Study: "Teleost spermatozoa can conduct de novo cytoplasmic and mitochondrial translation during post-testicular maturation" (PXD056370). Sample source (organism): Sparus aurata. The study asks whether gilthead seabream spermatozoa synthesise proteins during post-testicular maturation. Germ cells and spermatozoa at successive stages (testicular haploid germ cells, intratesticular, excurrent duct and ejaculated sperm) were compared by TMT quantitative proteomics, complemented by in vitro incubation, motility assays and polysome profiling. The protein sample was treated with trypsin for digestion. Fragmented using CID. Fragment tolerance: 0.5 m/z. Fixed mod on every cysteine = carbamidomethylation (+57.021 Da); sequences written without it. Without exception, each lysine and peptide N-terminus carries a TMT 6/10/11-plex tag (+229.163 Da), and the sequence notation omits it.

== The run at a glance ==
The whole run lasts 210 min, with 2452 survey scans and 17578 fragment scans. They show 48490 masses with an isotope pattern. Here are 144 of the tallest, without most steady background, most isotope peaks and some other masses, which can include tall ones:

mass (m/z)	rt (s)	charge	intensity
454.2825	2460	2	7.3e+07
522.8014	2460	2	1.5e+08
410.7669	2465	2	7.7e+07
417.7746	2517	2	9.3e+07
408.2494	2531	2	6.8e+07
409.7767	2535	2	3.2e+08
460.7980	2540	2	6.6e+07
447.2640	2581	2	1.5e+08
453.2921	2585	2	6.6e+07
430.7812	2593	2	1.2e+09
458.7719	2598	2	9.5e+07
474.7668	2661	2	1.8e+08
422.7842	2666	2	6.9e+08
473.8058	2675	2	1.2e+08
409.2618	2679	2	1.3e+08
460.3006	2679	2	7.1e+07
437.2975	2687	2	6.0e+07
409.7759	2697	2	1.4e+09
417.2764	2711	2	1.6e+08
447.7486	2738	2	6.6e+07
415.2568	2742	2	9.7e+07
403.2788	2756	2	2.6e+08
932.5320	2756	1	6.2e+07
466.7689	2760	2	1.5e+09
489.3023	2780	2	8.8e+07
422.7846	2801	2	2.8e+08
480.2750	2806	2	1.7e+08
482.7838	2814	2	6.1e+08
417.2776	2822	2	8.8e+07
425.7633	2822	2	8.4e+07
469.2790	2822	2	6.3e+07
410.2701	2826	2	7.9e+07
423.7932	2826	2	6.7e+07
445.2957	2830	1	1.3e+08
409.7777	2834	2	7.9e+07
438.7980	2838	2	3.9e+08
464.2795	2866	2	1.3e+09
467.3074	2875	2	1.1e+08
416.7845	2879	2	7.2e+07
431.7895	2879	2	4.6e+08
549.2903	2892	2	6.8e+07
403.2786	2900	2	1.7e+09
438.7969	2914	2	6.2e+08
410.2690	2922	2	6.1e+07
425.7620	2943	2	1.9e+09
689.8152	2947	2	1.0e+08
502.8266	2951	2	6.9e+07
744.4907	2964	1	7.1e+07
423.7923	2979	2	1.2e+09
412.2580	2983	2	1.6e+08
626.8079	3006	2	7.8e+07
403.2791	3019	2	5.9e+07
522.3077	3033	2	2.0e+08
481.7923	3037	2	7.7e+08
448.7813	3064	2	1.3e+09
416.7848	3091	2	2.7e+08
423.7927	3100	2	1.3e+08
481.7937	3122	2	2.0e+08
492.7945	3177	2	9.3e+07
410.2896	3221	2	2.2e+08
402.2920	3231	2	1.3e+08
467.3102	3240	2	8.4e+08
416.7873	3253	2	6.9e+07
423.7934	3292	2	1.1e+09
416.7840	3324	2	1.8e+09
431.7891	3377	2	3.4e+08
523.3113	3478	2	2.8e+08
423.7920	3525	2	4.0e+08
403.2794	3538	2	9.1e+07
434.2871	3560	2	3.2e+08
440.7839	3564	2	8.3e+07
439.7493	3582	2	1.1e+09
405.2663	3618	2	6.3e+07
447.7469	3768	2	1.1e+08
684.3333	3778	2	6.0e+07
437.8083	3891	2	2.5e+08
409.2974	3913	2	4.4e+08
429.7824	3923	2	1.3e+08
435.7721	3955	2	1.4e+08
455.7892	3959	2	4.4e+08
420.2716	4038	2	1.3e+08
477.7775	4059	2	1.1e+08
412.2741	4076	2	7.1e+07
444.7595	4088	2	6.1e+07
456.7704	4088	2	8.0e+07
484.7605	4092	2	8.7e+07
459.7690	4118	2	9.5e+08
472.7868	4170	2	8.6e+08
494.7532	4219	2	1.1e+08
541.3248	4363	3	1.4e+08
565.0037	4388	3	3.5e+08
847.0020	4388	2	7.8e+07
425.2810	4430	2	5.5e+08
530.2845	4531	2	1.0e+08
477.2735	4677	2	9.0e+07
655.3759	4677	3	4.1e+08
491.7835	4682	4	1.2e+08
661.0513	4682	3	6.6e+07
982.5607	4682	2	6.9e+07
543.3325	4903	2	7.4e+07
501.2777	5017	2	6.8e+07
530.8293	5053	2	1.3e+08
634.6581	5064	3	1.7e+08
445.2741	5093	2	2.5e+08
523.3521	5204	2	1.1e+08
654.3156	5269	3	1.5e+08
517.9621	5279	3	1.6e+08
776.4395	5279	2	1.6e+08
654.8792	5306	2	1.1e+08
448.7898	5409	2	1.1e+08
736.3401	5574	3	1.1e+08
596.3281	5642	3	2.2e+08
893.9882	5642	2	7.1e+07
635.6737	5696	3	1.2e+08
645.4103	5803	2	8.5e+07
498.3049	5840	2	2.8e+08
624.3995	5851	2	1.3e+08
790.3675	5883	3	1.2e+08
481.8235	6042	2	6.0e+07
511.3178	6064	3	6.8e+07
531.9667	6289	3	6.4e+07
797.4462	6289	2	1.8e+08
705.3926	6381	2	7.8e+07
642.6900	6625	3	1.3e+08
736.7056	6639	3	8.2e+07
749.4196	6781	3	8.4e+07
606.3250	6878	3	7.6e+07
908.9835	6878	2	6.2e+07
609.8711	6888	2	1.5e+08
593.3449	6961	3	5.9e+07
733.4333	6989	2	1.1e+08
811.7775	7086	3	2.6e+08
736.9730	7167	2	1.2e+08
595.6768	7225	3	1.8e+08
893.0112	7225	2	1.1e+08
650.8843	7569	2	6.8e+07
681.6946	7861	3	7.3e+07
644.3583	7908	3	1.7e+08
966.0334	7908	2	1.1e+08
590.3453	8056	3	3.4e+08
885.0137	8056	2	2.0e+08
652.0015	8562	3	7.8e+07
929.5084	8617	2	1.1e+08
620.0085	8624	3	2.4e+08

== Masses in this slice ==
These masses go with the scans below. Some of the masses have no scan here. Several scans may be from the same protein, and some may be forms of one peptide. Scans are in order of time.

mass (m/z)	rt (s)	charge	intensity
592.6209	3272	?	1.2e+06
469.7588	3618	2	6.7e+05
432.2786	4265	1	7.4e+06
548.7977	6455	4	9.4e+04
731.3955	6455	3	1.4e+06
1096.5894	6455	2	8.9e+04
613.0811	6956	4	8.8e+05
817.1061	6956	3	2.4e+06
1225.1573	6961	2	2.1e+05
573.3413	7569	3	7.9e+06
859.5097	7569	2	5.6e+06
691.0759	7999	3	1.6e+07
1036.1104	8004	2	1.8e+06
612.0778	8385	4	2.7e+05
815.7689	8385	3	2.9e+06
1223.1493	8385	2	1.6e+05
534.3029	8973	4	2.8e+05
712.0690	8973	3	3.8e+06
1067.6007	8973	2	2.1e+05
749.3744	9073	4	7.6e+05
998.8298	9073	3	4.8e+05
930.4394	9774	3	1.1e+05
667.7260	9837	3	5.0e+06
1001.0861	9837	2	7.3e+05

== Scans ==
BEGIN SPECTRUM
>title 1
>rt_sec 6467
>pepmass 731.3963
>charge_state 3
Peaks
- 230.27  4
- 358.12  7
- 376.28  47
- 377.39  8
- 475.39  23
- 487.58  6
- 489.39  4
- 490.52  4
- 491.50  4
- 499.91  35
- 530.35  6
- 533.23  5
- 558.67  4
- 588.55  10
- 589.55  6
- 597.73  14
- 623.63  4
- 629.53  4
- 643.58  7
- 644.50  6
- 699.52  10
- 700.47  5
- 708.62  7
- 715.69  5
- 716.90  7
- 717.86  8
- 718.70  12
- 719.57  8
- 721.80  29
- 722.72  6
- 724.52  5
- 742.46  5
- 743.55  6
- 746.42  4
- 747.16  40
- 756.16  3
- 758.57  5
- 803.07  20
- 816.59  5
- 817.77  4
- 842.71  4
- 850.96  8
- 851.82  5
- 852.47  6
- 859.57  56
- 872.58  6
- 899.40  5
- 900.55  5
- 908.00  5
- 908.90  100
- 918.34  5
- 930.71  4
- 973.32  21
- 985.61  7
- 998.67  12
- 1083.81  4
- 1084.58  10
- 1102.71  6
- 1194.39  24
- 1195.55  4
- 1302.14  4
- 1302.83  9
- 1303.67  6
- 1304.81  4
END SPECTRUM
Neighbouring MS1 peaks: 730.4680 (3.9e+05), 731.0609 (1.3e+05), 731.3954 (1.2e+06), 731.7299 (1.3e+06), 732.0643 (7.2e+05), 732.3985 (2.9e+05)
Sequence: EITNACFEPANQLVK, probability 0.99
From: Tubulin alpha chain (LOC115585219, A0A671UZ00)
Matched peaks: 376.28 is y_1; 475.39 is y_2; 588.55 is y_3; 998.67 is y_7; 499.91 is y_7^2; 717.86 is y_10^2; 758.57 is b_5; 1194.39 is b_8; 597.73 is b_8^2; 803.07 is b_12^2; 859.57 is b_13^2; 908.90 is b_14^2; 699.52 is y_4-NH3; 377.39 is y_1 M+1; 700.47 is y_4-NH3 M+1; 1195.55 is b_8 M+1

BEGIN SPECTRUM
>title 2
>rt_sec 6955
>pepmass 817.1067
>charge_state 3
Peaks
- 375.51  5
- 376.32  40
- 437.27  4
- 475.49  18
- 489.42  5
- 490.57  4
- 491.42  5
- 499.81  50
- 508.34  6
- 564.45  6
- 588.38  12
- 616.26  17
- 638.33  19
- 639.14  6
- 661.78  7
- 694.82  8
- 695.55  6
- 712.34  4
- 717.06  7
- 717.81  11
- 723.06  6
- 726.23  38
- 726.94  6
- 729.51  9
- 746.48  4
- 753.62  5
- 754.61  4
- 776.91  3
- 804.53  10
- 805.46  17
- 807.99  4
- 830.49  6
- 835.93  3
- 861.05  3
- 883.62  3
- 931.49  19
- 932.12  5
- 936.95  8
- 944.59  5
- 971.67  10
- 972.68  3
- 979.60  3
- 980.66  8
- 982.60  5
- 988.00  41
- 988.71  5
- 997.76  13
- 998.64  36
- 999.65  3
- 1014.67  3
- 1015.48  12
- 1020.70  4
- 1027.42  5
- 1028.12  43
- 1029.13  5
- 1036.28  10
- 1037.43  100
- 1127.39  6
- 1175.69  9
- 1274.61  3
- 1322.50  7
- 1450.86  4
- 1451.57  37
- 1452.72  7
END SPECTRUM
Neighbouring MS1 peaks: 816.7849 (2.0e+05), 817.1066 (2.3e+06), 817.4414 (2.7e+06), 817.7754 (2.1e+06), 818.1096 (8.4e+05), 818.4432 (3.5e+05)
Compared with scan 1, this peptide measures about 257.13 Da heavier. Recurring here: scan 1's y_1, y_2, y_7 and y_7^2. Moved by the same mass, divided by the ion's charge: scan 1's b_5 to 1015.48 (b_8 here), b_8 to 1451.57 (b_11 here), b_8^2 to 726.23 (b_11^2 here), b_12^2 to 931.49 (b_15^2 here), b_13^2 to 988.00 (b_16^2 here).
Sequence: SVAEITNACFEPANQLVK, probability 0.99
From: Tubulin alpha chain (LOC115585219, A0A671UZ00)
Matched peaks: 376.32 is y_1; 475.49 is y_2; 998.64 is y_7; 499.81 is y_7^2; 564.45 is y_8^2; 1274.61 is y_9; 638.33 is y_9^2; 753.62 is y_11^2; 861.05 is y_13^2; 616.26 is b_4; 729.51 is b_5; 944.59 is b_7; 1015.48 is b_8; 1175.69 is b_9; 1451.57 is b_11; 726.23 is b_11^2; 931.49 is b_15^2; 988.00 is b_16^2; 1037.43 is b_17^2; 883.62 is y_6-H2O; 980.66 is y_7-H2O; 997.76 is b_8-H2O; 588.38 is y_3 or b_9^2; 717.81 is y_10^2 or b_11-H2O^2; 999.65 is y_7 M+1; 1452.72 is b_11 M+1

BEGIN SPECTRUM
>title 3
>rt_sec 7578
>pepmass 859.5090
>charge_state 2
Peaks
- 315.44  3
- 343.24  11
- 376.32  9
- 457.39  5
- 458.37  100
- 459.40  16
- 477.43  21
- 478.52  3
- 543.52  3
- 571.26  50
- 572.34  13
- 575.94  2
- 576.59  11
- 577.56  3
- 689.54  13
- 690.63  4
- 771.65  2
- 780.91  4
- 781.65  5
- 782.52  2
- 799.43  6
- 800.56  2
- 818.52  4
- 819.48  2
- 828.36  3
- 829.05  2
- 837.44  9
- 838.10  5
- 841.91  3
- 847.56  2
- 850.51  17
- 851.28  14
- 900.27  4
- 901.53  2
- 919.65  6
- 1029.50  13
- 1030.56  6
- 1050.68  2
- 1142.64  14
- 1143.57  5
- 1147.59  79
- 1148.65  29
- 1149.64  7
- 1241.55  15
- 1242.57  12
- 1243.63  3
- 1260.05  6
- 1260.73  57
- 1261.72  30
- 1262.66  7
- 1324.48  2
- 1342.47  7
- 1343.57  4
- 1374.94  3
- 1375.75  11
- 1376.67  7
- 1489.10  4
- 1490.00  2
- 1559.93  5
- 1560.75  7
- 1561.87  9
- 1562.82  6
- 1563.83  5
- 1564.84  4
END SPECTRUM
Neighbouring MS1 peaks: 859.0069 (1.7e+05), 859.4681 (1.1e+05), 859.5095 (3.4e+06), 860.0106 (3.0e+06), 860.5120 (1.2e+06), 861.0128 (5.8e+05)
Sequence: LDLPMTEIVTK, probability 0.99
From: E1 ubiquitin-activating enzyme (uba1, A0A671UQN0)
Matched peaks: 376.32 is y_1; 477.43 is y_2; 576.59 is y_3; 689.54 is y_4; 818.52 is y_5; 919.65 is y_6; 1050.68 is y_7; 1147.59 is y_8; 1260.73 is y_9; 1375.75 is y_10; 343.24 is b_1; 458.37 is b_2; 571.26 is b_3; 799.43 is b_5; 1029.50 is b_7; 1142.64 is b_8; 1241.55 is b_9; 901.53 is y_6-H2O; 315.44 is a_1; 543.52 is a_3; 850.51 is precursor-H2O^2; 459.40 is b_2 M+1; 478.52 is y_2 M+1; 572.34 is b_3 M+1; 577.56 is y_3 M+1; 690.63 is y_4 M+1; 819.48 is y_5 M+1; 1030.56 is b_7 M+1; 1143.57 is b_8 M+1; 1148.65 is y_8 M+1; 1242.57 is b_9 M+1; 1261.72 is y_9 M+1; 1376.67 is y_10 M+1

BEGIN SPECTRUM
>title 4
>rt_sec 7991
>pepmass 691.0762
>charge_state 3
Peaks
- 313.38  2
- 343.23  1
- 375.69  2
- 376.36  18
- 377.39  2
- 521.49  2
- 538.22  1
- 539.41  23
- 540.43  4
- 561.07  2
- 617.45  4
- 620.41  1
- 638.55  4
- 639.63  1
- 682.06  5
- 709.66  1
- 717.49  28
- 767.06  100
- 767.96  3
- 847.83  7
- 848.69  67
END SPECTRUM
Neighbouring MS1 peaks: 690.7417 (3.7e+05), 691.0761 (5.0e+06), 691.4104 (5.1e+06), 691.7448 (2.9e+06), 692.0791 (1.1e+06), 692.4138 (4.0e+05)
Sequence: LPGAQPVEVLEAVYK, probability 0.90
From: E1 ubiquitin-activating enzyme (uba1, A0A671UQN0)
Matched peaks: 376.36 is y_1; 539.41 is y_2; 638.55 is y_3; 617.45 is b_10^2; 682.06 is b_11^2; 717.49 is b_12^2; 767.06 is b_13^2; 848.69 is b_14^2; 521.49 is y_2-H2O; 377.39 is y_1 M+1; 540.43 is y_2 M+1; 639.63 is y_3 M+1

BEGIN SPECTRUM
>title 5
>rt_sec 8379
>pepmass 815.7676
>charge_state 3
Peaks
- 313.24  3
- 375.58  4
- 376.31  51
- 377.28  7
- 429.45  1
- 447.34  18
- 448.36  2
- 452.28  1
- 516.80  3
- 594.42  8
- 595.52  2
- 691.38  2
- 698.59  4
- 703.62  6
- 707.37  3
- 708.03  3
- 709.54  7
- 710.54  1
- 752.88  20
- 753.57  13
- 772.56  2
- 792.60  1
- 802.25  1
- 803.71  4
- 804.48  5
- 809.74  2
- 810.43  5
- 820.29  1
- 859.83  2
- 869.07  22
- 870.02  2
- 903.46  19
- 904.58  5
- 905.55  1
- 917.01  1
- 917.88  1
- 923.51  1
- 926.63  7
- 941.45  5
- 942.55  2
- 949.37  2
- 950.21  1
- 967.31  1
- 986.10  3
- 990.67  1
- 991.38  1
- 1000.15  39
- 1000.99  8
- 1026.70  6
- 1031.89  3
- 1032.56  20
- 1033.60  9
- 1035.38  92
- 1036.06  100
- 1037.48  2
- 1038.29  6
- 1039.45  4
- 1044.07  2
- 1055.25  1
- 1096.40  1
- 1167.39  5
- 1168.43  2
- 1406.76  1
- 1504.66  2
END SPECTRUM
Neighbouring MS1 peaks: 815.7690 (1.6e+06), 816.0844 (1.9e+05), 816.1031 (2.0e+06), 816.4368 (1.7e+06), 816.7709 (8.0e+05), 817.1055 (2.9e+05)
Sequence: SISSSLVEPEFVMTDFAK, probability 0.99
From: E1 ubiquitin-activating enzyme (uba1, A0A671UQN0)
Matched peaks: 376.31 is y_1; 447.34 is y_2; 594.42 is y_3; 709.54 is y_4; 810.43 is y_5; 941.45 is y_6; 707.37 is y_10^2; 804.48 is b_6; 903.46 is b_7; 1032.56 is b_8; 516.80 is b_8^2; 703.62 is b_11^2; 752.88 is b_12^2; 926.63 is b_15^2; 1000.15 is b_16^2; 1035.38 is b_17^2; 1026.70 is b_17-H2O^2; 869.07 is b_14^2 or y_13-H2O^2; 377.28 is y_1 M+1; 448.36 is y_2 M+1; 595.52 is y_3 M+1; 710.54 is y_4 M+1; 904.58 is b_7 M+1; 942.55 is y_6 M+1; 1033.60 is b_8 M+1

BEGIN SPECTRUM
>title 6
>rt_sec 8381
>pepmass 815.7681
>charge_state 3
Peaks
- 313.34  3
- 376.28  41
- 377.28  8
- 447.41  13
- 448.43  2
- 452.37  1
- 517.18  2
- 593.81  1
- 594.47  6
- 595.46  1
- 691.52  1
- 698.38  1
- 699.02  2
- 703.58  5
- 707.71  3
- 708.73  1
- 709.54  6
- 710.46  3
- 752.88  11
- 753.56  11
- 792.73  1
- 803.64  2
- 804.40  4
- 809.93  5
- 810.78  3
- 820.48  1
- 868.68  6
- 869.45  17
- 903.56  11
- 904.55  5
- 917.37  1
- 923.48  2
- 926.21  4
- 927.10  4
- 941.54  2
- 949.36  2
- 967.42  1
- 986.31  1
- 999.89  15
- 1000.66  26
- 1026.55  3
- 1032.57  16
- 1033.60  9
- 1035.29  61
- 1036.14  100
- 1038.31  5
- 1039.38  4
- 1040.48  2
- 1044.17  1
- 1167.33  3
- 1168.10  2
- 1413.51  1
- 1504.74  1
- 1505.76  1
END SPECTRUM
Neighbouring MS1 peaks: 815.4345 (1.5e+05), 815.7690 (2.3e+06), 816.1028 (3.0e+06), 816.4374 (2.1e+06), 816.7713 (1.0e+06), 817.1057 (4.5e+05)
Same precursor as scan 5 and at about the same time. Recurring here: scan 5's b_11^2, b_12^2, b_17^2, y_1, y_2, y_4, y_6 and y_10^2.
Sequence: SISSSLVEPEFVMTDFAK, probability 0.99
From: E1 ubiquitin-activating enzyme (uba1, A0A671UQN0)
Matched peaks: 376.28 is y_1; 447.41 is y_2; 709.54 is y_4; 941.54 is y_6; 707.71 is y_10^2; 804.40 is b_6; 903.56 is b_7; 1032.57 is b_8; 703.58 is b_11^2; 752.88 is b_12^2; 1035.29 is b_17^2; 1026.55 is b_17-H2O^2; 999.89 is b_16^2 or y_16-H2O^2; 377.28 is y_1 M+1; 448.43 is y_2 M+1; 710.46 is y_4 M+1; 904.55 is b_7 M+1; 1033.60 is b_8 M+1

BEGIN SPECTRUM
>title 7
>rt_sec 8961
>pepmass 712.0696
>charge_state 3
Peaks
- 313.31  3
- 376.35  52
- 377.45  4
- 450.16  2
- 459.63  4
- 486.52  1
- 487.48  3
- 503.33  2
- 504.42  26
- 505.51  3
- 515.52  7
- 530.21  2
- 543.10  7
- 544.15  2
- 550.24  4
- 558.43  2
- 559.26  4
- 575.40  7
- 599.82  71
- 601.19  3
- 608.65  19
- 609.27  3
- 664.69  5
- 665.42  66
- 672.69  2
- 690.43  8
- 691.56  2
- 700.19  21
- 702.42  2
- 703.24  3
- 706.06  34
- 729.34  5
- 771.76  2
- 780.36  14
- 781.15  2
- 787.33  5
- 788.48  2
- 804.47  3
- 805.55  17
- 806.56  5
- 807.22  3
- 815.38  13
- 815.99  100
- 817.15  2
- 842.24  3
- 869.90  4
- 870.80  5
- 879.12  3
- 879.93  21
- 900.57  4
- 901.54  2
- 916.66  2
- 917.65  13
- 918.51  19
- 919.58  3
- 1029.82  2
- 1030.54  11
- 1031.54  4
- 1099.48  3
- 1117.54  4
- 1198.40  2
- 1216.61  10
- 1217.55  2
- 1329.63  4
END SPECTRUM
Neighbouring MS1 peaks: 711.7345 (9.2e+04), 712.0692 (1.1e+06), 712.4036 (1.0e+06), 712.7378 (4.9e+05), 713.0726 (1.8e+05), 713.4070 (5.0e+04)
Sequence: TGDLSTILSVIDDAQK, probability 0.99
From: Phospholipase D family, member 7 (pld7, A0A671YAC6)
Matched peaks: 376.35 is y_1; 504.42 is y_2; 575.40 is y_3; 690.43 is y_4; 805.55 is y_5; 918.51 is y_6; 503.33 is b_3; 703.24 is b_5; 804.47 is b_6; 917.65 is b_7; 1030.54 is b_8; 1117.54 is b_9; 1216.61 is b_10; 1329.63 is b_11; 665.42 is b_11^2; 780.36 is b_13^2; 815.99 is b_14^2; 879.93 is b_15^2; 558.43 is y_3-NH3; 599.82 is b_10-H2O^2; 706.06 is precursor-H2O^3; 377.45 is y_1 M+1; 505.51 is y_2 M+1; 691.56 is y_4 M+1; 806.56 is y_5 M+1; 919.58 is y_6 M+1; 1031.54 is b_8 M+1; 1217.55 is b_10 M+1

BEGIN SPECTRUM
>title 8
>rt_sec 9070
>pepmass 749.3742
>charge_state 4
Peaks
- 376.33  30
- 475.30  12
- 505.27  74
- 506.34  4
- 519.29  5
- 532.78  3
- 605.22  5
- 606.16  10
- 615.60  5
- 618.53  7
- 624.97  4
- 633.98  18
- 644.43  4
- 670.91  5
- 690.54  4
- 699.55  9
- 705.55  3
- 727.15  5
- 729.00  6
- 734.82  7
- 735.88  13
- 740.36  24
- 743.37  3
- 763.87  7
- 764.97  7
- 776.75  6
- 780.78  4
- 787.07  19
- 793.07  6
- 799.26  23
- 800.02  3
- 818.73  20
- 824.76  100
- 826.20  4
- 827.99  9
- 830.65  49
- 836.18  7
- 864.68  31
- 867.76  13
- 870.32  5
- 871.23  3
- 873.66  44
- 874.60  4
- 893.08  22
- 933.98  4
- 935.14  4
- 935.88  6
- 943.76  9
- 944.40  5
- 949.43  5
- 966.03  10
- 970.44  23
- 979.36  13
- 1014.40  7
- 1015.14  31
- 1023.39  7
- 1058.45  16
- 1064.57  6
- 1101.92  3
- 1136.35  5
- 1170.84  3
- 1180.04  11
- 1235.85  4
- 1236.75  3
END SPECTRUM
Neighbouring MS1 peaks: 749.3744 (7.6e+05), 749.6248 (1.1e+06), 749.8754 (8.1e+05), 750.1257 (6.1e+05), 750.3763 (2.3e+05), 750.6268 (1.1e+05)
Sequence: LCYVALDFEQEMGTAASSSSLEK, probability 0.99
From: Actin gamma 1 (actb2, A0A671WC55)
Matched peaks: 376.33 is y_1; 505.27 is y_2; 618.53 is y_3; 705.55 is y_4; 633.98 is y_11^2; 699.55 is y_12^2; 763.87 is y_13^2; 827.99 is y_14^2; 966.03 is y_16^2; 1023.39 is y_17^2; 1064.57 is b_7; 799.26 is b_11^2; 864.68 is b_12^2; 943.76 is b_14^2; 979.36 is b_15^2; 1015.14 is b_16^2; 1058.45 is b_17^2; 970.44 is b_15-H2O^2; 1180.04 is b_20-H2O^2; 475.30 is a_2 or b_6^2; 506.34 is y_2 M+1

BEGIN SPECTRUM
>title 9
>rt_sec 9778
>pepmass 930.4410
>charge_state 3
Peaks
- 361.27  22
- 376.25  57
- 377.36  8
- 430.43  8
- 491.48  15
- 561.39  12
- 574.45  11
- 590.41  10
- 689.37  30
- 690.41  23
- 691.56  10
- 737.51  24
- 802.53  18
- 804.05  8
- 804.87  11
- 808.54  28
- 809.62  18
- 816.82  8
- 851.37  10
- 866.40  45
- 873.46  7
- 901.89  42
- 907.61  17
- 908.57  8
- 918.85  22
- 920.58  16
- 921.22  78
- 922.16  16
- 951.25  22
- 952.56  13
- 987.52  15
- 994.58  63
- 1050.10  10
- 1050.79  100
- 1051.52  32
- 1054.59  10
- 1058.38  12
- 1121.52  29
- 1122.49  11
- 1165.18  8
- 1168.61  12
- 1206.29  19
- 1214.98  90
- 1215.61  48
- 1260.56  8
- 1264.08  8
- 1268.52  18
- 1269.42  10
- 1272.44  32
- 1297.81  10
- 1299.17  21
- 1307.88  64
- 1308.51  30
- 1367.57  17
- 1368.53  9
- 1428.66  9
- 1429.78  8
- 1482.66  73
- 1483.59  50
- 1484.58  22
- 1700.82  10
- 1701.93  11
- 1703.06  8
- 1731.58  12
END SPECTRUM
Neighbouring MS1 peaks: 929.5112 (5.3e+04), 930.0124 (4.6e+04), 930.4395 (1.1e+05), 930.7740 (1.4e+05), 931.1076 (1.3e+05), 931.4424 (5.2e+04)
Sequence: VYDDDFFESLDGVANALDNVDAR, probability 0.90
From: E1 ubiquitin-activating enzyme (uba1, A0A671UQN0)
Matched peaks: 361.27 is y_3; 574.45 is y_5; 689.37 is y_6; 802.53 is y_7; 873.46 is y_8; 987.52 is y_9; 1058.38 is y_10; 1260.56 is b_8; 816.82 is b_12^2; 866.40 is b_13^2; 901.89 is b_14^2; 994.58 is b_16^2; 1050.79 is b_17^2; 1214.98 is b_20^2; 1272.44 is b_21^2; 1307.88 is b_22^2; 1206.29 is b_20-H2O^2; 1299.17 is b_22-H2O^2

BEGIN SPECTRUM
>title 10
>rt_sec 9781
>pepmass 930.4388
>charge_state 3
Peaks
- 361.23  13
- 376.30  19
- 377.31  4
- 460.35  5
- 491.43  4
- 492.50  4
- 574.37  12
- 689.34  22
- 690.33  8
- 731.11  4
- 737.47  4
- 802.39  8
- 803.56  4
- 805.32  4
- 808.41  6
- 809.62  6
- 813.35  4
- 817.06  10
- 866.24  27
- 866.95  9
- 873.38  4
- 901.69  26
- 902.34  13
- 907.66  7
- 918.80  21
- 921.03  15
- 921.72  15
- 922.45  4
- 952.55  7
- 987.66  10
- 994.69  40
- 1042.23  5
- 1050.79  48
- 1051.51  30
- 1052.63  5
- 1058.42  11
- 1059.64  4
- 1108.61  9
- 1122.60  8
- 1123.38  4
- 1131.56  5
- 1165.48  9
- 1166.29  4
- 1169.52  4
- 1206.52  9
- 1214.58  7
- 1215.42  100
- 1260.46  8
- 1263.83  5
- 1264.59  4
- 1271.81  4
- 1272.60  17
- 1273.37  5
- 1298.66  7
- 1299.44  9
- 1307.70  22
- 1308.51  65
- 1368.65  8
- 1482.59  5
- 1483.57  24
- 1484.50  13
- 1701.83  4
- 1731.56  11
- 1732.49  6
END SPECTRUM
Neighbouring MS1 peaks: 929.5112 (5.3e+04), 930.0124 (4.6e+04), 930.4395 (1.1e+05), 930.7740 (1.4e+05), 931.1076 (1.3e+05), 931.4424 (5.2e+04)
Same precursor as scan 9 and at about the same time. Shared peaks include scan 9's b_21^2, y_3, y_5, y_6, y_7, y_8, y_9 and y_10.
Sequence: VYDDDFFESLDGVANALDNVDAR, probability 0.90
From: E1 ubiquitin-activating enzyme (uba1, A0A671UQN0)
Matched peaks: 361.23 is y_3; 460.35 is y_4; 574.37 is y_5; 689.34 is y_6; 802.39 is y_7; 873.38 is y_8; 987.66 is y_9; 1058.42 is y_10; 1214.58 is y_12; 1131.56 is b_7; 1260.46 is b_8; 817.06 is b_12^2; 866.24 is b_13^2; 902.34 is b_14^2; 994.69 is b_16^2; 1050.79 is b_17^2; 1108.61 is b_18^2; 1165.48 is b_19^2; 1215.42 is b_20^2; 1272.60 is b_21^2; 1308.51 is b_22^2; 1042.23 is b_17-H2O^2; 1263.83 is b_21-H2O^2; 1299.44 is b_22-H2O^2; 690.33 is y_6 M+1; 803.56 is y_7 M+1

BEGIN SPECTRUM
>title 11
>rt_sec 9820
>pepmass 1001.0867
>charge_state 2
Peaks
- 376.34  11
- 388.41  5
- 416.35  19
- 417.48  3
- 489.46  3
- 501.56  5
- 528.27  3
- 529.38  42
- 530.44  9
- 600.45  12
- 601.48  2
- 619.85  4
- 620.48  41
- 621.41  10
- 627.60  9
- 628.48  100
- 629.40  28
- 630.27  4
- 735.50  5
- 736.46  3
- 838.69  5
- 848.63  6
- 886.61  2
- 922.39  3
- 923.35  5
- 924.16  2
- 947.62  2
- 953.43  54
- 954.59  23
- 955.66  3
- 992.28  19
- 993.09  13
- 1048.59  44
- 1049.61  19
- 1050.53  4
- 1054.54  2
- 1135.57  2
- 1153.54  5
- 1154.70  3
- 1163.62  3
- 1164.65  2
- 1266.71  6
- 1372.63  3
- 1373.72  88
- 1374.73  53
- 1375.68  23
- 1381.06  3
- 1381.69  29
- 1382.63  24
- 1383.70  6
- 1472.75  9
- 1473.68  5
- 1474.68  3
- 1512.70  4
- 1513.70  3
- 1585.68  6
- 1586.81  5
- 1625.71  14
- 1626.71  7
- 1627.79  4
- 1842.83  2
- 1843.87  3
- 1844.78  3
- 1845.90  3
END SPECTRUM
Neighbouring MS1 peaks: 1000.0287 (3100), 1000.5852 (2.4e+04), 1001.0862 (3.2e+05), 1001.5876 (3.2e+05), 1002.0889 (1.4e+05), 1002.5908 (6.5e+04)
Sequence: GELVPLDTVLDMIK, probability 0.99
From: Adenylate kinase isoenzyme 1 (AK1, A0A671VBF9)
Matched peaks: 376.34 is y_1; 489.46 is y_2; 620.48 is y_3; 735.50 is y_4; 848.63 is y_5; 947.62 is y_6; 1048.59 is y_7; 1163.62 is y_8; 1373.72 is y_10; 1472.75 is y_11; 416.35 is b_2; 529.38 is b_3; 628.48 is b_4; 838.69 is b_6; 953.43 is b_7; 1054.54 is b_8; 1153.54 is b_9; 1266.71 is b_10; 1381.69 is b_11; 1512.70 is b_12; 1625.71 is b_13; 1135.57 is b_9-H2O; 600.45 is a_4; 992.28 is precursor-H2O^2; 417.48 is b_2 M+1; 530.44 is b_3 M+1; 621.41 is y_3 M+1; 629.40 is b_4 M+1; 954.59 is b_7 M+1; 1049.61 is y_7 M+1; 1154.70 is b_9 M+1; 1164.65 is y_8 M+1; 1374.73 is y_10 M+1; 1382.63 is b_11 M+1; 1473.68 is y_11 M+1; 1513.70 is b_12 M+1; 1626.71 is b_13 M+1

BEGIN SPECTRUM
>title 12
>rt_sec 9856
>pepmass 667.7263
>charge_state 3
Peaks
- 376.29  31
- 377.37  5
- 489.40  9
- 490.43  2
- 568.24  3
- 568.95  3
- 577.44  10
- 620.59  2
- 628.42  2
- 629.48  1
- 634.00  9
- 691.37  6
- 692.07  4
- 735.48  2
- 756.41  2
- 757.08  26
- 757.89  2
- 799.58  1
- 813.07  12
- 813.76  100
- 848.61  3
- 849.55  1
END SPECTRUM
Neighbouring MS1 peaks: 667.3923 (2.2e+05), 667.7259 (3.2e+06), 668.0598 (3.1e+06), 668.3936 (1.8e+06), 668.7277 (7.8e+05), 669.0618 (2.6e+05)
The same neutral mass as scan 11, at another charge. The peaks in common include scan 11's b_4, y_1, y_2, y_4 and y_5.
Sequence: GELVPLDTVLDMIK, probability 0.90
From: Adenylate kinase isoenzyme 1 (AK1, A0A671VBF9)
Matched peaks: 376.29 is y_1; 489.40 is y_2; 735.48 is y_4; 848.61 is y_5; 628.42 is b_4; 577.44 is b_9^2; 634.00 is b_10^2; 691.37 is b_11^2; 757.08 is b_12^2; 813.76 is b_13^2; 377.37 is y_1 M+1; 490.43 is y_2 M+1; 629.48 is b_4 M+1; 849.55 is y_5 M+1

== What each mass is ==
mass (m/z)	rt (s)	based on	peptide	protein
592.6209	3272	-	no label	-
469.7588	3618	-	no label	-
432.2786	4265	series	likely an ethoxylated polymer, in a series 44.026 Da apart in neutral mass	-
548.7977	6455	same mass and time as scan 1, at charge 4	EITNACFEPANQLVK	Tubulin alpha chain (A0A671UZ00)
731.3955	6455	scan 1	EITNACFEPANQLVK	Tubulin alpha chain (A0A671UZ00)
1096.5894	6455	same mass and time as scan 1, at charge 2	EITNACFEPANQLVK	Tubulin alpha chain (A0A671UZ00)
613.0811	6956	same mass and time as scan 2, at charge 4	SVAEITNACFEPANQLVK	Tubulin alpha chain (A0A671UZ00)
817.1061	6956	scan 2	SVAEITNACFEPANQLVK	Tubulin alpha chain (A0A671UZ00)
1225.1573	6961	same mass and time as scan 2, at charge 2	SVAEITNACFEPANQLVK	Tubulin alpha chain (A0A671UZ00)
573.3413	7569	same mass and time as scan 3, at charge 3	LDLPMTEIVTK	uba1
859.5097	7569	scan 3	LDLPMTEIVTK	uba1
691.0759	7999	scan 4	LPGAQPVEVLEAVYK	uba1
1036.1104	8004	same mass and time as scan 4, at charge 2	LPGAQPVEVLEAVYK	uba1
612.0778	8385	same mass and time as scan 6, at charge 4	SISSSLVEPEFVMTDFAK	uba1
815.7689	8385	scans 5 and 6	SISSSLVEPEFVMTDFAK	uba1
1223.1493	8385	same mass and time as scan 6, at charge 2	SISSSLVEPEFVMTDFAK	uba1
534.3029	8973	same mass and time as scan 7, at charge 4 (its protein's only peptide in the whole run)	TGDLSTILSVIDDAQK	pld7 (rests on one peptide)
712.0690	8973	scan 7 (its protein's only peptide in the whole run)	TGDLSTILSVIDDAQK	pld7 (rests on one peptide)
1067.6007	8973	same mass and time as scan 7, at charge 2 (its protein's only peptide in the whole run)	TGDLSTILSVIDDAQK	pld7 (rests on one peptide)
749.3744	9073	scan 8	LCYVALDFEQEMGTAASSSSLEK	actb2
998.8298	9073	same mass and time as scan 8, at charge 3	LCYVALDFEQEMGTAASSSSLEK	actb2
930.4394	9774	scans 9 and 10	VYDDDFFESLDGVANALDNVDAR	uba1
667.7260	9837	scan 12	GELVPLDTVLDMIK	AK1
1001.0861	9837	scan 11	GELVPLDTVLDMIK	AK1

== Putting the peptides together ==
- Scans 1 and 2: 2 peptides of Tubulin alpha chain (LOC115585219, A0A671UZ00). These scans cover residues 315-332 of its 478 residues.
- Scans 3, 4, 5, 6, 9 and 10: 4 peptides of E1 ubiquitin-activating enzyme (uba1, A0A671UQN0). These scans cover residues 338-355, 592-614, 712-726 and 1043-1053 of its 1090 residues.